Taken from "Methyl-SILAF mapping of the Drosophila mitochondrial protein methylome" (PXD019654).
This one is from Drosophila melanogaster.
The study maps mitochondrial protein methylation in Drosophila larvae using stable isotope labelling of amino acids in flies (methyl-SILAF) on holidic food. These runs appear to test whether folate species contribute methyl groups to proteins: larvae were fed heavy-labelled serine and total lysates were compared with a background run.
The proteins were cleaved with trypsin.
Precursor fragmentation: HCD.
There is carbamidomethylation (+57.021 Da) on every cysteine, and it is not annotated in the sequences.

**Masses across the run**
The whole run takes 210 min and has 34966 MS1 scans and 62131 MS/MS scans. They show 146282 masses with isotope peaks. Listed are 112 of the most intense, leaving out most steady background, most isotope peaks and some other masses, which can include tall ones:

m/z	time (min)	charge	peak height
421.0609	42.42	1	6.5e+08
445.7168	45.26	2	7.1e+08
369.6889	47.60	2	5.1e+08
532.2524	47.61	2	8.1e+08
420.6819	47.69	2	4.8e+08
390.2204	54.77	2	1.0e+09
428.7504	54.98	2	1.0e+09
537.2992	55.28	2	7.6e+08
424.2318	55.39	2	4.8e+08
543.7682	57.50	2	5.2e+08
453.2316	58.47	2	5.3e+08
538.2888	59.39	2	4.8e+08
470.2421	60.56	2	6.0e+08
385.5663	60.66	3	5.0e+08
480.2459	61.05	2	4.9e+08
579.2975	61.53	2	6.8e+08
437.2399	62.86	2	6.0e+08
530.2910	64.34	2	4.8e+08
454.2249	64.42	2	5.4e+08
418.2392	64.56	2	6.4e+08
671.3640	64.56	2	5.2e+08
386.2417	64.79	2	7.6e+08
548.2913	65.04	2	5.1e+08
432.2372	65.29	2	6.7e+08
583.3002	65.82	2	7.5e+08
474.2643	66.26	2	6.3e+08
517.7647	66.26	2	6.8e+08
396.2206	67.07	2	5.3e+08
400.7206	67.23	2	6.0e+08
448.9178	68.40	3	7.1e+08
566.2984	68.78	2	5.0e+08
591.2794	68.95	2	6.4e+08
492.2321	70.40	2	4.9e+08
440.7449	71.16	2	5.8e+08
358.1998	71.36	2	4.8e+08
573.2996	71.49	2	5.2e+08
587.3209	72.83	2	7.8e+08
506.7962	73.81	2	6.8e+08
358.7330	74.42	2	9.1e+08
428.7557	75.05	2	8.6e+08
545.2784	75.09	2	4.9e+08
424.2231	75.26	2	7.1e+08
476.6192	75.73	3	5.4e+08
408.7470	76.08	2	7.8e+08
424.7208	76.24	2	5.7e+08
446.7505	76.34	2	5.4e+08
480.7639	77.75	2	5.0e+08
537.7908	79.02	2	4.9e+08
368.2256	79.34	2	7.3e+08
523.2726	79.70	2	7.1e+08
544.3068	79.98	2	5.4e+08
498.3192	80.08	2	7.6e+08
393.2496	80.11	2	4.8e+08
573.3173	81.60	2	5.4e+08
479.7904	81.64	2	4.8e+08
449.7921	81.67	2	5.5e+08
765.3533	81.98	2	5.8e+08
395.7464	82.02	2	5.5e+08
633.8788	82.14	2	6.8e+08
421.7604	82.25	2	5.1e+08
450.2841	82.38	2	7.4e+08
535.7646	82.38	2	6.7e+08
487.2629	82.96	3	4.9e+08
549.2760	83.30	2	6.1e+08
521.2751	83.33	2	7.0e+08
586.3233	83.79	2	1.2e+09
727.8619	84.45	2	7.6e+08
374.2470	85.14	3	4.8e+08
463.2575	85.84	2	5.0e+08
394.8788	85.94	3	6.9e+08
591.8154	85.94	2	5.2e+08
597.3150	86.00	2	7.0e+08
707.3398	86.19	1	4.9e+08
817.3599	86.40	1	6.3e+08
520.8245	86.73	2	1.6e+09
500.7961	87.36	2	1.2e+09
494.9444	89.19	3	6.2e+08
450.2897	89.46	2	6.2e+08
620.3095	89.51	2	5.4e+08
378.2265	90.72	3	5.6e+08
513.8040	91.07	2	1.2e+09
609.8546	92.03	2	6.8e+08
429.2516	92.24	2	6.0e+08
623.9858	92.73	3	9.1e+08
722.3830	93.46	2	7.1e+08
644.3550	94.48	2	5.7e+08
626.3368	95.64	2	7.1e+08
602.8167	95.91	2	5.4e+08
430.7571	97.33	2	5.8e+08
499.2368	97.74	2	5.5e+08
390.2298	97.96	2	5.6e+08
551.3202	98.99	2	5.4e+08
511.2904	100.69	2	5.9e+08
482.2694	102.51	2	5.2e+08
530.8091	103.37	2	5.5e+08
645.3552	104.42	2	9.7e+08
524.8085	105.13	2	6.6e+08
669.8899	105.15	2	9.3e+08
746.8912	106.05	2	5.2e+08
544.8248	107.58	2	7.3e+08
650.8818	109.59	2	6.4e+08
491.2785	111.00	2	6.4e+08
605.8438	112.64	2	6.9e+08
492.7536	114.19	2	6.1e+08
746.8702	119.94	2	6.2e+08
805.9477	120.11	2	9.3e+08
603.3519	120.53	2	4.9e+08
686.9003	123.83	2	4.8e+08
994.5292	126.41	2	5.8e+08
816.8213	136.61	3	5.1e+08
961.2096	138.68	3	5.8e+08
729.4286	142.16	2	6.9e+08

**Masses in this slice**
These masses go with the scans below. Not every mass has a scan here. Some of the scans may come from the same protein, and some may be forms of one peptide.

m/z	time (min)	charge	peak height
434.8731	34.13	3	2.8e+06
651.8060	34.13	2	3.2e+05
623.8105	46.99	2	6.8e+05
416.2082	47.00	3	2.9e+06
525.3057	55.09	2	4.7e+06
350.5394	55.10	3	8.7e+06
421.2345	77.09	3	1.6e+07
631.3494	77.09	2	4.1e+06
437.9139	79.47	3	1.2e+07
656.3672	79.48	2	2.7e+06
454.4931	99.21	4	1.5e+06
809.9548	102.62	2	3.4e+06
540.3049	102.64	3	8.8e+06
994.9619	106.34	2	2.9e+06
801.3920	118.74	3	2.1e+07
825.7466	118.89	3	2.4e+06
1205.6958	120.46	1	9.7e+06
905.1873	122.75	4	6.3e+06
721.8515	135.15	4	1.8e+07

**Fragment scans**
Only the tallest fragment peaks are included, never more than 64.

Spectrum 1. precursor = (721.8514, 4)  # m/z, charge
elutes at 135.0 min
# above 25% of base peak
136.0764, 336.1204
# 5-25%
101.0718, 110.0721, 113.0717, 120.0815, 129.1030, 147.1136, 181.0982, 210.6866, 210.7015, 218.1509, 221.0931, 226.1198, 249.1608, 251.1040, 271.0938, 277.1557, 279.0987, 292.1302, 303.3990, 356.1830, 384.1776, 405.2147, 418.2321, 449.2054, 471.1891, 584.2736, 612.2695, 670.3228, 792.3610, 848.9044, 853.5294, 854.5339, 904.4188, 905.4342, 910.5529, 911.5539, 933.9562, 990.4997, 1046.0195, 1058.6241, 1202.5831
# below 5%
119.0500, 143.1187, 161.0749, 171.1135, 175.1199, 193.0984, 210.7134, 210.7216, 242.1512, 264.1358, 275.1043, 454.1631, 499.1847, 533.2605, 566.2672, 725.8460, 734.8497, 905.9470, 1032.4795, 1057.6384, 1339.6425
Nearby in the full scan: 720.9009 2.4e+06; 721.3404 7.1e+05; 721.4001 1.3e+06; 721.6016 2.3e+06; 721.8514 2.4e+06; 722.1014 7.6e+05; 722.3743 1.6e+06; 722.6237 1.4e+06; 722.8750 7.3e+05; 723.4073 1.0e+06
Candidate sequences:
1) YGDYLYQLGLIDEHGLQSFHDAEAK with an M+2 precursor, 0.99
Protein: Carboxypeptidase (anon-WO02059370.13, Q9VDT5)
Fragment matches: 101.0718 = immonium Q, 110.0721 = immonium H, 120.0815 = immonium F, 129.1030 = y1-H2O, 136.0764 = immonium Y, 143.1187 = int. LG-CO, 147.1136 = y1, 171.1135 = int. LG, 193.0984 = a2, 218.1509 = y2, 221.0931 = b2, 242.1512 = int. QL, 249.1608 = int. YL-CO, 251.1040 = int. DY-CO, 264.1358 = int. YQ-CO, 277.1557 = int. YL, 279.0987 = int. DY, 292.1302 = int. YQ, 336.1204 = b3, 405.2147 = int. LYQ, 418.2321 = y4, 449.2054 = int. GDYL, 471.1891 = a4, 499.1847 = b4, 533.2605 = y5, 566.2672 = y15+++, 584.2736 = a5, 612.2695 = b5, 670.3228 = y6, 725.8460 = y13-H2O++, 734.8497 = y13++, 792.3610 = y14++, 848.9044 = y15++, 904.4188 = y8, 933.9562 = y17++, 990.4997 = y18++, 1032.4795 = y9, 1046.0195 = y19-NH3++, 1202.5831 = y11, 1339.6425 = y12

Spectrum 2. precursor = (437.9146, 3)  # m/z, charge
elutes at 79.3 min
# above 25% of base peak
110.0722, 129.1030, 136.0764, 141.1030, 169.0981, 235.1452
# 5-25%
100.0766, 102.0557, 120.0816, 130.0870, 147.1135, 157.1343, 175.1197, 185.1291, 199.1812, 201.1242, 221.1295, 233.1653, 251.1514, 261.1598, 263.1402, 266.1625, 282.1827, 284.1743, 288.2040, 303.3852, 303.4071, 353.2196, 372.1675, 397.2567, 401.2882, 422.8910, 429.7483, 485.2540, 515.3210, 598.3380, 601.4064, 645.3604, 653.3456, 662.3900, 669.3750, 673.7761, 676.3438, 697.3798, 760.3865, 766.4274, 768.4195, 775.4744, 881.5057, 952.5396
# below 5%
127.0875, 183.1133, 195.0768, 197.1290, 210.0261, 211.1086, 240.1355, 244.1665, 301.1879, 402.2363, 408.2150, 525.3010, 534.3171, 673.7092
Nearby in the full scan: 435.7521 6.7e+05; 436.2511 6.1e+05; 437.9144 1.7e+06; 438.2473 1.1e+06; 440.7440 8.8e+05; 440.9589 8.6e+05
Candidate sequences:
1) YVPALAYHIHK, 0.99
Protein: Carboxypeptidase (anon-WO02059370.13, Q9VDT5)
Fragment matches: 110.0722 = immonium H, 129.1030 = y1-H2O, 130.0870 = y1-NH3, 136.0764 = immonium Y, 141.1030 = int. PA-CO, 147.1135 = y1, 157.1343 = int. AL-CO, 169.0981 = int. PA, 185.1291 = int. AL, 197.1290 = int. VP, 235.1452 = a2, 251.1514 = int. HI, 263.1402 = b2, 266.1625 = y2-H2O, 282.1827 = int. PAL, 284.1743 = y2, 353.2196 = int. PALA, 372.1675 = int. AYH, 397.2567 = y3, 485.2540 = int. LAYH, 525.3010 = y9++, 534.3171 = y4, 653.3456 = int. PALAYH, 697.3798 = y5, 768.4195 = y6, 881.5057 = y7, 952.5396 = y8

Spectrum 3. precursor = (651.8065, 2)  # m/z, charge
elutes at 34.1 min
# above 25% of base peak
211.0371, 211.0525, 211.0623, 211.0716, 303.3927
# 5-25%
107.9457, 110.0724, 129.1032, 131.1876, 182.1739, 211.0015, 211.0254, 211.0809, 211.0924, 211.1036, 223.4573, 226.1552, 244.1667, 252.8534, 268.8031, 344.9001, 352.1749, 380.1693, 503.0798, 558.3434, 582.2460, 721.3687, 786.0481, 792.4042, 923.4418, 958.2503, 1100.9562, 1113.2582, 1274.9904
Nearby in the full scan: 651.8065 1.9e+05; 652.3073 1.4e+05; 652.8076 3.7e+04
Candidate sequences:
1) NAGHMAPHDQPK, 0.90
Protein: Carboxypeptidase (anon-WO02059370.13, Q9VDT5)
Fragment matches: 110.0724 = immonium H, 129.1032 = y1-H2O, 226.1552 = y2-H2O, 244.1667 = y2, 352.1749 = a4, 380.1693 = b4, 582.2460 = b6, 721.3687 = y6, 792.4042 = y7, 923.4418 = y8

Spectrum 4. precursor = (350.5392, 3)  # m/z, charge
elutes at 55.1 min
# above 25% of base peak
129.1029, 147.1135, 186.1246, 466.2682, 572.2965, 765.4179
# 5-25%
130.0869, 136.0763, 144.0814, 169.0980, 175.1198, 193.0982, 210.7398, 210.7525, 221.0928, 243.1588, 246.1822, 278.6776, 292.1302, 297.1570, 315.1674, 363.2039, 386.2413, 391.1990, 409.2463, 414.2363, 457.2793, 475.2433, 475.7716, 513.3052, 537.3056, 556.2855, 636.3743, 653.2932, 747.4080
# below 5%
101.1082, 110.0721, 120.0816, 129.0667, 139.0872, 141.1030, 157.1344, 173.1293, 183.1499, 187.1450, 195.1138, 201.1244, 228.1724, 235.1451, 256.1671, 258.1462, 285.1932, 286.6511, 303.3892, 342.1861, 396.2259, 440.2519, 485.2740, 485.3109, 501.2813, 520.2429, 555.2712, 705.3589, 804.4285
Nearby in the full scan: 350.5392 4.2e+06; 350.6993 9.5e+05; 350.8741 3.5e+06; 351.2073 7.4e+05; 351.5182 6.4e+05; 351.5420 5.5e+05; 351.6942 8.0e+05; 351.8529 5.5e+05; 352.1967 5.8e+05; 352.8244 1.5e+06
Candidate sequences:
1) VGKEVAGYVK, 0.99
Protein: Carboxypeptidase (anon-WO02059370.13, Q9VDT5)
Fragment matches: 101.1082 = immonium K, 129.0667 = int. AG, 129.1029 = a2, 130.0869 = y1-NH3, 136.0763 = immonium Y, 139.0872 = b2-H2O, 147.1135 = y1, 186.1246 = int. GK, 193.0982 = int. GY-CO, 221.0928 = int. GY, 228.1724 = y2-H2O, 246.1822 = y2, 258.1462 = int. KE, 285.1932 = b3, 292.1302 = int. AGY, 297.1570 = int. GKE-H2O, 315.1674 = int. GKE, 386.2413 = a4, 391.1990 = int. VAGY, 396.2259 = b4-H2O, 409.2463 = y3, 414.2363 = b4, 466.2682 = y4, 475.7716 = y9++, 485.3109 = a5, 513.3052 = b5, 537.3056 = y5, 636.3743 = y6, 747.4080 = y7-H2O, 765.4179 = y7, 804.4285 = b8

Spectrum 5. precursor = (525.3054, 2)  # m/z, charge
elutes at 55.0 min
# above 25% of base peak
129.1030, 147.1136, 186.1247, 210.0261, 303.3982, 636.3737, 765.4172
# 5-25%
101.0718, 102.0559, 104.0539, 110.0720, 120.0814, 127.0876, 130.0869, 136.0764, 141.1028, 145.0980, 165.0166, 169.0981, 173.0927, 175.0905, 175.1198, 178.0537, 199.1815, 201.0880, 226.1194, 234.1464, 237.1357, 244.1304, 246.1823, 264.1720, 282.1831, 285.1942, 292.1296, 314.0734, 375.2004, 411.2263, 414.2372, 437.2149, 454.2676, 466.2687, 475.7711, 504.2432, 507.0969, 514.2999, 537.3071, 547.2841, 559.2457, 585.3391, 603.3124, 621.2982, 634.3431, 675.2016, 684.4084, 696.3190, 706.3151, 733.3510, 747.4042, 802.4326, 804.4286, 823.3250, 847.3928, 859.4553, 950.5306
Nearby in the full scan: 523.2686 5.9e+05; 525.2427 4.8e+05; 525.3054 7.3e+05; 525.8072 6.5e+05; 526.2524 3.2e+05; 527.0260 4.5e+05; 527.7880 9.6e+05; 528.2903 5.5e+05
Same neutral mass as scan 4, in a different charge state and at about the same time. Shared peaks include that scan's b8, y1, y2, y4, y5, y6, y7 and y9++.
Candidate sequences:
1) VGKEVAGYVK, 0.99
Protein: Carboxypeptidase (anon-WO02059370.13, Q9VDT5)
Fragment matches: 102.0559 = immonium E, 129.1030 = a2, 130.0869 = y1-NH3, 136.0764 = immonium Y, 147.1136 = y1, 246.1823 = y2, 285.1942 = b3, 292.1296 = int. AGY, 414.2372 = b4, 466.2687 = y4, 475.7711 = y9++, 537.3071 = y5, 636.3737 = y6, 747.4042 = y7-H2O, 765.4172 = y7, 804.4286 = b8, 950.5306 = y9

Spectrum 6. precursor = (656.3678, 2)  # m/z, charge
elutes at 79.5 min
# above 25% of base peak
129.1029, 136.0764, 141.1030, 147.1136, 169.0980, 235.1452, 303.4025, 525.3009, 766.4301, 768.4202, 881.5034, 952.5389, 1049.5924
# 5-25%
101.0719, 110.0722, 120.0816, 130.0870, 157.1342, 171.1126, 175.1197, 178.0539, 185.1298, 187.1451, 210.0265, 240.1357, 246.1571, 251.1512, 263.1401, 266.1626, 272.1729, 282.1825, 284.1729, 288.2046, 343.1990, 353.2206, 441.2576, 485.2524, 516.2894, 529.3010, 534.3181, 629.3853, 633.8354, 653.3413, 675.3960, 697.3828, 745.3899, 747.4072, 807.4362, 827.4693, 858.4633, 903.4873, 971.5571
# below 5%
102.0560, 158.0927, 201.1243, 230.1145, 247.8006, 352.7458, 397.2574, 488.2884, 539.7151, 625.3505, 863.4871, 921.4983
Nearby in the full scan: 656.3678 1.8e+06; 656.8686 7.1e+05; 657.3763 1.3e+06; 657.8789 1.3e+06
Same neutral mass as scan 2, at another charge and at about the same time. The peaks in common include scan 2's y2, y3, y4, y5, y6, y7, y8 and y9++.
Candidate sequences:
1) YVPALAYHIHK, 0.99
Protein: Carboxypeptidase (anon-WO02059370.13, Q9VDT5)
Fragment matches: 110.0722 = immonium H, 129.1029 = y1-H2O, 130.0870 = y1-NH3, 136.0764 = immonium Y, 141.1030 = int. PA-CO, 147.1136 = y1, 157.1342 = int. AL-CO, 169.0980 = int. PA, 185.1298 = int. AL, 235.1452 = a2, 251.1512 = int. HI, 263.1401 = b2, 266.1626 = y2-H2O, 282.1825 = int. PAL, 284.1729 = y2, 353.2206 = int. PALA, 397.2574 = y3, 441.2576 = y7++, 485.2524 = int. LAYH, 525.3009 = y9++, 534.3181 = y4, 653.3413 = int. PALAYH, 697.3828 = y5, 768.4202 = y6, 881.5034 = y7, 952.5389 = y8, 1049.5924 = y9

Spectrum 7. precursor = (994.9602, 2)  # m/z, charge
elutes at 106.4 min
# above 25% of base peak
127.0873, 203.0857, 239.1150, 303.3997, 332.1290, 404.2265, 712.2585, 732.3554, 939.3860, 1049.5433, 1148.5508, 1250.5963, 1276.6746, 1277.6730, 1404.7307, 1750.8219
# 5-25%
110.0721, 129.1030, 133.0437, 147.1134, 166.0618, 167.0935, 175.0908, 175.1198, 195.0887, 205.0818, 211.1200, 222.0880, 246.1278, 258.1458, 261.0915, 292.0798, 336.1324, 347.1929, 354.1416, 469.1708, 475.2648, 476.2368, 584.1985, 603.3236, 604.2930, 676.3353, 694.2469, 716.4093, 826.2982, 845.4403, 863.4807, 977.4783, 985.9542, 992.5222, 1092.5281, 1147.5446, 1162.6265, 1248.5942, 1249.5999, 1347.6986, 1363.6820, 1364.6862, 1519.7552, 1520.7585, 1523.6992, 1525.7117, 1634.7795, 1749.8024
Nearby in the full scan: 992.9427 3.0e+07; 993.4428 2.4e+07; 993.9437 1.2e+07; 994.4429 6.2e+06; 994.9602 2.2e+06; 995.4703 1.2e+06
Candidate sequences:
1) THDDDGANLGEFLQAGATR with an M+1 precursor, 0.99
Protein: Carboxypeptidase (anon-WO02059370.13, Q9VDT5)
Fragment matches: 110.0721 = immonium H, 175.1198 = y1, 211.1200 = a2, 239.1150 = b2, 336.1324 = b3-H2O, 354.1416 = b3, 404.2265 = y4, 469.1708 = b4, 475.2648 = y5, 584.1985 = b5, 603.3236 = y6, 694.2469 = b7-H2O, 712.2585 = b7, 716.4093 = y7, 826.2982 = b8, 863.4807 = y8, 939.3860 = b9, 985.9542 = parent-NH3++, 992.5222 = y9, 1049.5433 = y10, 1162.6265 = y11, 1276.6746 = y12, 1277.6730 = y12 iso1, 1347.6986 = y13, 1404.7307 = y14, 1519.7552 = y15, 1520.7585 = y15 iso1, 1634.7795 = y16, 1749.8024 = y17

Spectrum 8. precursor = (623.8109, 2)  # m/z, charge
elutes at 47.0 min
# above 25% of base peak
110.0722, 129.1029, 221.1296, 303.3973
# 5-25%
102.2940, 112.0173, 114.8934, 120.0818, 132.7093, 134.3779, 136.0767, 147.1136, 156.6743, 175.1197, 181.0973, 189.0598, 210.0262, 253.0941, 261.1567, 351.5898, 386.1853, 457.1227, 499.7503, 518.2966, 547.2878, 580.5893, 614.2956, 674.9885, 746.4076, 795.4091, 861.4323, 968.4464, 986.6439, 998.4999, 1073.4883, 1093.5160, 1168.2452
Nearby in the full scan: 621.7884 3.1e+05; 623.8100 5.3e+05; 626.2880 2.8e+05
Candidate sequences:
1) TFHDLDKENK, 0.99
Protein: Carboxypeptidase (anon-WO02059370.13, Q9VDT5)
Fragment matches: 110.0722 = immonium H, 120.0818 = immonium F, 129.1029 = y1-H2O, 147.1136 = y1, 221.1296 = a2, 253.0941 = int. HD, 261.1567 = y2, 386.1853 = b3, 499.7503 = y8++, 518.2966 = y4, 614.2956 = b5, 746.4076 = y6, 861.4323 = y7, 968.4464 = b8-H2O, 998.4999 = y8

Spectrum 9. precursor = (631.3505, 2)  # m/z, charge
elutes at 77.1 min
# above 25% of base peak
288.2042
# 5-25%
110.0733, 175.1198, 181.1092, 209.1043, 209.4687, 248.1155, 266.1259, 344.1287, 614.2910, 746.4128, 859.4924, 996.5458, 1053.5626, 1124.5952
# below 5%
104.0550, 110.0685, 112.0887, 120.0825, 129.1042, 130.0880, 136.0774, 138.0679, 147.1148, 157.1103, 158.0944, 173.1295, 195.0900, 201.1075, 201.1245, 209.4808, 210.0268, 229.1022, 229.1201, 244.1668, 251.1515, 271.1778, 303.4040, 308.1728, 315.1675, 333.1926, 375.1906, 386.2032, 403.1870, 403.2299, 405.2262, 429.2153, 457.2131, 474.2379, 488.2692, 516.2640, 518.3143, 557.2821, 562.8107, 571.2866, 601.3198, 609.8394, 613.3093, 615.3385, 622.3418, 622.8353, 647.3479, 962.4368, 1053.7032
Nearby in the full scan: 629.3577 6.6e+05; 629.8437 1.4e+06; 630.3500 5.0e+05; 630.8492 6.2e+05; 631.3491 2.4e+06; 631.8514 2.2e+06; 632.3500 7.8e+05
Candidate sequences:
1) HAGHLVEIMVR, 0.99
Protein: Carboxypeptidase (anon-WO02059370.13, Q9VDT5)
Fragment matches: 104.0550 = immonium M, 110.0733 = immonium H, 112.0887 = immonium R-NH3, 157.1103 = y1-H2O, 158.0944 = y1-NH3, 175.1198 = y1, 181.1092 = a2, 209.1043 = b2, 248.1155 = b3-H2O, 266.1259 = b3, 308.1728 = b6++, 375.1906 = a4, 403.1870 = b4, 405.2262 = y3, 516.2640 = b5, 518.3143 = y4, 562.8107 = y10++, 615.3385 = b6, 622.3418 = parent-H2O++, 622.8353 = parent-NH3++, 647.3479 = y5, 746.4128 = y6, 859.4924 = y7

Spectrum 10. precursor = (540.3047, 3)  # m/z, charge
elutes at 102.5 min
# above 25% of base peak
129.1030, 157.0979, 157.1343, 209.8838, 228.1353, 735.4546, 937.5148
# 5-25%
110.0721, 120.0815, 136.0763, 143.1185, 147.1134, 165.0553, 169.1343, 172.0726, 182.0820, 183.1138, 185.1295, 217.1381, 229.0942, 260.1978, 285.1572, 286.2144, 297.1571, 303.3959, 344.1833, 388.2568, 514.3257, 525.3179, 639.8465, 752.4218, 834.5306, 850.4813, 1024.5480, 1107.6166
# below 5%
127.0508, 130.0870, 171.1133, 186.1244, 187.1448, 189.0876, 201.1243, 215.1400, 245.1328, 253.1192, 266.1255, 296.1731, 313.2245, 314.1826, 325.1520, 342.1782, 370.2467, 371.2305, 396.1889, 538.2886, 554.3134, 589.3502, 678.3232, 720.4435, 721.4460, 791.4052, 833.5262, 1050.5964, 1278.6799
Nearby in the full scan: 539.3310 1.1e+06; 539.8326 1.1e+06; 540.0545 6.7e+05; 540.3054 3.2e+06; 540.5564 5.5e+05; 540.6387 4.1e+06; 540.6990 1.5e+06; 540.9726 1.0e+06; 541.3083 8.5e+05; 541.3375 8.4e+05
Candidate sequences:
1) GVAIGNGLSDPLHQLK, 0.99
Protein: Carboxypeptidase (anon-WO02059370.13, Q9VDT5)
Fragment matches: 110.0721 = immonium H, 129.1030 = a2, 130.0870 = y1-NH3, 143.1185 = int. VA-CO, 147.1134 = y1, 157.0979 = b2, 157.1343 = int. AI-CO, 171.1133 = int. VA, 172.0726 = int. GN, 183.1138 = int. LS-H2O, 185.1295 = int. AI, 201.1243 = int. LS, 228.1353 = b3, 229.0942 = int. GNG, 260.1978 = y2, 266.1255 = int. HQ, 285.1572 = int. IGN, 342.1782 = int. IGNG, 370.2467 = y3-H2O, 371.2305 = y3-NH3, 388.2568 = y3, 525.3179 = y4, 554.3134 = y10++, 589.3502 = int. PLHQL, 639.8465 = y12++, 735.4546 = y6, 850.4813 = y7, 937.5148 = y8, 1050.5964 = y9, 1107.6166 = y10, 1278.6799 = y12

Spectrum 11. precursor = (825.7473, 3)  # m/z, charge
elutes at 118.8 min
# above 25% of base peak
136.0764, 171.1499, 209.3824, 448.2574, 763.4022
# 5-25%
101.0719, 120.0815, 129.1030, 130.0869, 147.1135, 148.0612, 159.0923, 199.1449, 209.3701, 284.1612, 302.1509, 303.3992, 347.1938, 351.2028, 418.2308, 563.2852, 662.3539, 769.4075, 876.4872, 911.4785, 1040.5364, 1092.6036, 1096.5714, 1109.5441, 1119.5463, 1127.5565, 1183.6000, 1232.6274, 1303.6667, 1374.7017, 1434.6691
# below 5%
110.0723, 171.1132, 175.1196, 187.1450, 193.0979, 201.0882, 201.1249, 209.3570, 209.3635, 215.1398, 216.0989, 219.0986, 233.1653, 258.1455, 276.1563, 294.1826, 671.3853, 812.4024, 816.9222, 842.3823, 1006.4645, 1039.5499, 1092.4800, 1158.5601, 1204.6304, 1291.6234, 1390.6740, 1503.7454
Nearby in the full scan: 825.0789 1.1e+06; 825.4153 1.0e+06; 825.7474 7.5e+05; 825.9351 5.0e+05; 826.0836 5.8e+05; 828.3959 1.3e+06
Candidate sequences:
1) VVGSQFHGVESYSGYLTVDPGFK with an M+2 precursor, 0.99
Protein: Carboxypeptidase (anon-WO02059370.13, Q9VDT5)
Fragment matches: 101.0719 = immonium Q, 110.0723 = immonium H, 120.0815 = immonium F, 129.1030 = y1-H2O, 130.0869 = y1-NH3, 136.0764 = immonium Y, 147.1135 = y1, 171.1499 = a2, 187.1450 = int. LT-CO, 199.1449 = b2, 201.1249 = int. TV, 215.1398 = int. LT, 216.0989 = int. SQ, 294.1826 = y2, 302.1509 = int. PGF, 351.2028 = y3, 448.2574 = y4, 563.2852 = y5, 662.3539 = y6, 763.4022 = y7, 812.4024 = b8, 876.4872 = y8, 911.4785 = b9, 1039.5499 = y9, 1096.5714 = y10, 1127.5565 = b11, 1183.6000 = y11, 1434.6691 = b14

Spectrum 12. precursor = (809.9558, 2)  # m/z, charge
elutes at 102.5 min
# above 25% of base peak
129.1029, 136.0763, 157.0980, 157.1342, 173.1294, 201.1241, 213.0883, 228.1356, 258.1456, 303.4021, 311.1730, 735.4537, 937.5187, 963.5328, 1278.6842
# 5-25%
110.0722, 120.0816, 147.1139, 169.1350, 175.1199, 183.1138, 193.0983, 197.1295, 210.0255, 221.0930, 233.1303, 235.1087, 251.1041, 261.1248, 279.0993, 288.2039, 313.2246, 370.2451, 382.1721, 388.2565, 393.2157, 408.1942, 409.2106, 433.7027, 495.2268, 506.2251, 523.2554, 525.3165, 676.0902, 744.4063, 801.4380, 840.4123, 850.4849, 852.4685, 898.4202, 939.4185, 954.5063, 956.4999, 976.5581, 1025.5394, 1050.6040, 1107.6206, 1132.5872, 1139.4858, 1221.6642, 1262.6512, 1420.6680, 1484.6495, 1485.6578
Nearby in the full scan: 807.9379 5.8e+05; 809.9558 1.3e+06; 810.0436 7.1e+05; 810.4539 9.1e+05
Same neutral mass as scan 10, in a different charge state and at about the same time. The peaks in common include scan 10's y3, y4, y6, y7, y8, y9, y10 and y12.
Candidate sequences:
1) GVAIGNGLSDPLHQLK, 0.99
Protein: Carboxypeptidase (anon-WO02059370.13, Q9VDT5)
Fragment matches: 110.0722 = immonium H, 129.1029 = a2, 147.1139 = y1, 157.0980 = b2, 228.1356 = b3, 258.1456 = int. GLS, 370.2451 = y3-H2O, 388.2565 = y3, 525.3165 = y4, 735.4537 = y6, 801.4380 = parent-NH3++, 850.4849 = y7, 937.5187 = y8, 1050.6040 = y9, 1107.6206 = y10, 1221.6642 = y11, 1278.6842 = y12

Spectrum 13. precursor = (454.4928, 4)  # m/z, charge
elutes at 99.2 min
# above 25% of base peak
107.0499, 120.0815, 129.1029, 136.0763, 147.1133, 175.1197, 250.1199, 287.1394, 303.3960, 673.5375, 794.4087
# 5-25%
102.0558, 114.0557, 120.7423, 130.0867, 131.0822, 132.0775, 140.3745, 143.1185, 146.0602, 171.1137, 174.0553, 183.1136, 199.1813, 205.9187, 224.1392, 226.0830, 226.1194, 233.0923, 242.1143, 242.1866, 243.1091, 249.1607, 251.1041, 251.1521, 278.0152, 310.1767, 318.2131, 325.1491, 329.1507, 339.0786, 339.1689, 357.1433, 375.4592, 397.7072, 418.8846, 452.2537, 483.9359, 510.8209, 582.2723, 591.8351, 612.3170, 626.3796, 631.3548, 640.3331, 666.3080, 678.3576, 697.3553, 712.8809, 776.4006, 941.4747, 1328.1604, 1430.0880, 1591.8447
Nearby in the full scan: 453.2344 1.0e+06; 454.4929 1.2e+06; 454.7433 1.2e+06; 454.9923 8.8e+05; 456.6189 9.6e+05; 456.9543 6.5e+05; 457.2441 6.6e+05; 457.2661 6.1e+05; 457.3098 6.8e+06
Candidate sequences:
1) NYLNQLKFPGSDKYK, 0.99
Protein: Carboxypeptidase (anon-WO02059370.13, Q9VDT5)
Fragment matches: 120.0815 = immonium F, 129.1029 = y1-H2O, 130.0867 = y1-NH3, 136.0763 = immonium Y, 147.1133 = y1, 242.1143 = int. PGS, 250.1199 = a2, 310.1767 = y2, 357.1433 = int. PGSD, 397.7072 = y7++, 591.8351 = y10++, 640.3331 = y5, 697.3553 = y6, 712.8809 = y12++, 776.4006 = y7-H2O, 794.4087 = y7, 941.4747 = y8

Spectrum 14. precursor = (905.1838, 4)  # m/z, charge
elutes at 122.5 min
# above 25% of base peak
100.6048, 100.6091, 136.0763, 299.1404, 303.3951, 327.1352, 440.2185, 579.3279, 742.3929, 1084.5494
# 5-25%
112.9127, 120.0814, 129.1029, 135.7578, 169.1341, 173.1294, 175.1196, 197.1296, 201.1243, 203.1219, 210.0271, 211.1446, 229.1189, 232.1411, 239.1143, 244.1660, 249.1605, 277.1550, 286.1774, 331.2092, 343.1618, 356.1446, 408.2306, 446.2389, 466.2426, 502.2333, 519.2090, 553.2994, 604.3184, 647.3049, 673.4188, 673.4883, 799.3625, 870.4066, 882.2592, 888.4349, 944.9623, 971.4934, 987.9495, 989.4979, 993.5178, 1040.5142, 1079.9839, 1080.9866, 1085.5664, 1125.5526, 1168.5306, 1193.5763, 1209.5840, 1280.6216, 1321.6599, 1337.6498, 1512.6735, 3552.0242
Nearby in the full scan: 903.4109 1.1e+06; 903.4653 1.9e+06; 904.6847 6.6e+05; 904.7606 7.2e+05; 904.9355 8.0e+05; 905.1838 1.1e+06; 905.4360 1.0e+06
Candidate sequences:
1) THNLIYIDNPVGTGFSFTENDAGYATNEKDVGR with an M+2 precursor, 0.85
2) none of these, 0.15
Protein: Carboxypeptidase (anon-WO02059370.13, Q9VDT5)
Fragment matches: 120.0814 = immonium F, 136.0763 = immonium Y, 175.1196 = y1, 232.1411 = y2, 239.1143 = b2, 331.2092 = y3, 343.1618 = int. IDN, 440.2185 = int. IDNP, 446.2389 = y4, 466.2426 = b4, 579.3279 = b5, 742.3929 = b6, 870.4066 = y16++, 971.4934 = y9-H2O, 989.4979 = y9, 1080.9866 = y20-NH3++, 1084.5494 = b9, 1168.5306 = b21++, 1209.5840 = y11, 1280.6216 = y12, 1512.6735 = b28-H2O++

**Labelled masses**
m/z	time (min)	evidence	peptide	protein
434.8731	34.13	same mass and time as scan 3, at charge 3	NAGHMAPHDQPK	Carboxypeptidase (Q9VDT5)
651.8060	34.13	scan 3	NAGHMAPHDQPK	Carboxypeptidase (Q9VDT5)
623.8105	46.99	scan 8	TFHDLDKENK	Carboxypeptidase (Q9VDT5)
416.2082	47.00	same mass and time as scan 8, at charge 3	TFHDLDKENK	Carboxypeptidase (Q9VDT5)
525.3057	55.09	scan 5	VGKEVAGYVK	Carboxypeptidase (Q9VDT5)
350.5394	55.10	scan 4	VGKEVAGYVK	Carboxypeptidase (Q9VDT5)
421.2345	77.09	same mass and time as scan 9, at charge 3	HAGHLVEIMVR	Carboxypeptidase (Q9VDT5)
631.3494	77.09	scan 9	HAGHLVEIMVR	Carboxypeptidase (Q9VDT5)
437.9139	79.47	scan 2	YVPALAYHIHK	Carboxypeptidase (Q9VDT5)
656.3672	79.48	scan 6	YVPALAYHIHK	Carboxypeptidase (Q9VDT5)
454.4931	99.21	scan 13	NYLNQLKFPGSDKYK	Carboxypeptidase (Q9VDT5)
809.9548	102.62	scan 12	GVAIGNGLSDPLHQLK	Carboxypeptidase (Q9VDT5)
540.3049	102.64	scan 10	GVAIGNGLSDPLHQLK	Carboxypeptidase (Q9VDT5)
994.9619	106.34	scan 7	THDDDGANLGEFLQAGATR with an M+1 precursor	Carboxypeptidase (Q9VDT5)
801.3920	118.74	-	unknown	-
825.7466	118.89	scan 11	VVGSQFHGVESYSGYLTVDPGFK with an M+2 precursor	Carboxypeptidase (Q9VDT5)
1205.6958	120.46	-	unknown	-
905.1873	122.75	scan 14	THNLIYIDNPVGTGFSFTENDAGYATNEKDVGR with an M+2 precursor	Carboxypeptidase (Q9VDT5)
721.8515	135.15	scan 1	YGDYLYQLGLIDEHGLQSFHDAEAK with an M+2 precursor	Carboxypeptidase (Q9VDT5)

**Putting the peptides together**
- Scans 1, 2, 3, 4, 5, 6, 7, 8, 9, 10, 11, 12, 13 and 14: 11 peptides of Carboxypeptidase (anon-WO02059370.13, Q9VDT5). These scans cover residues 76-98, 158-190, 222-232, 247-287, 333-351, 360-369, 413-427 and 436-468 of its 482 residues.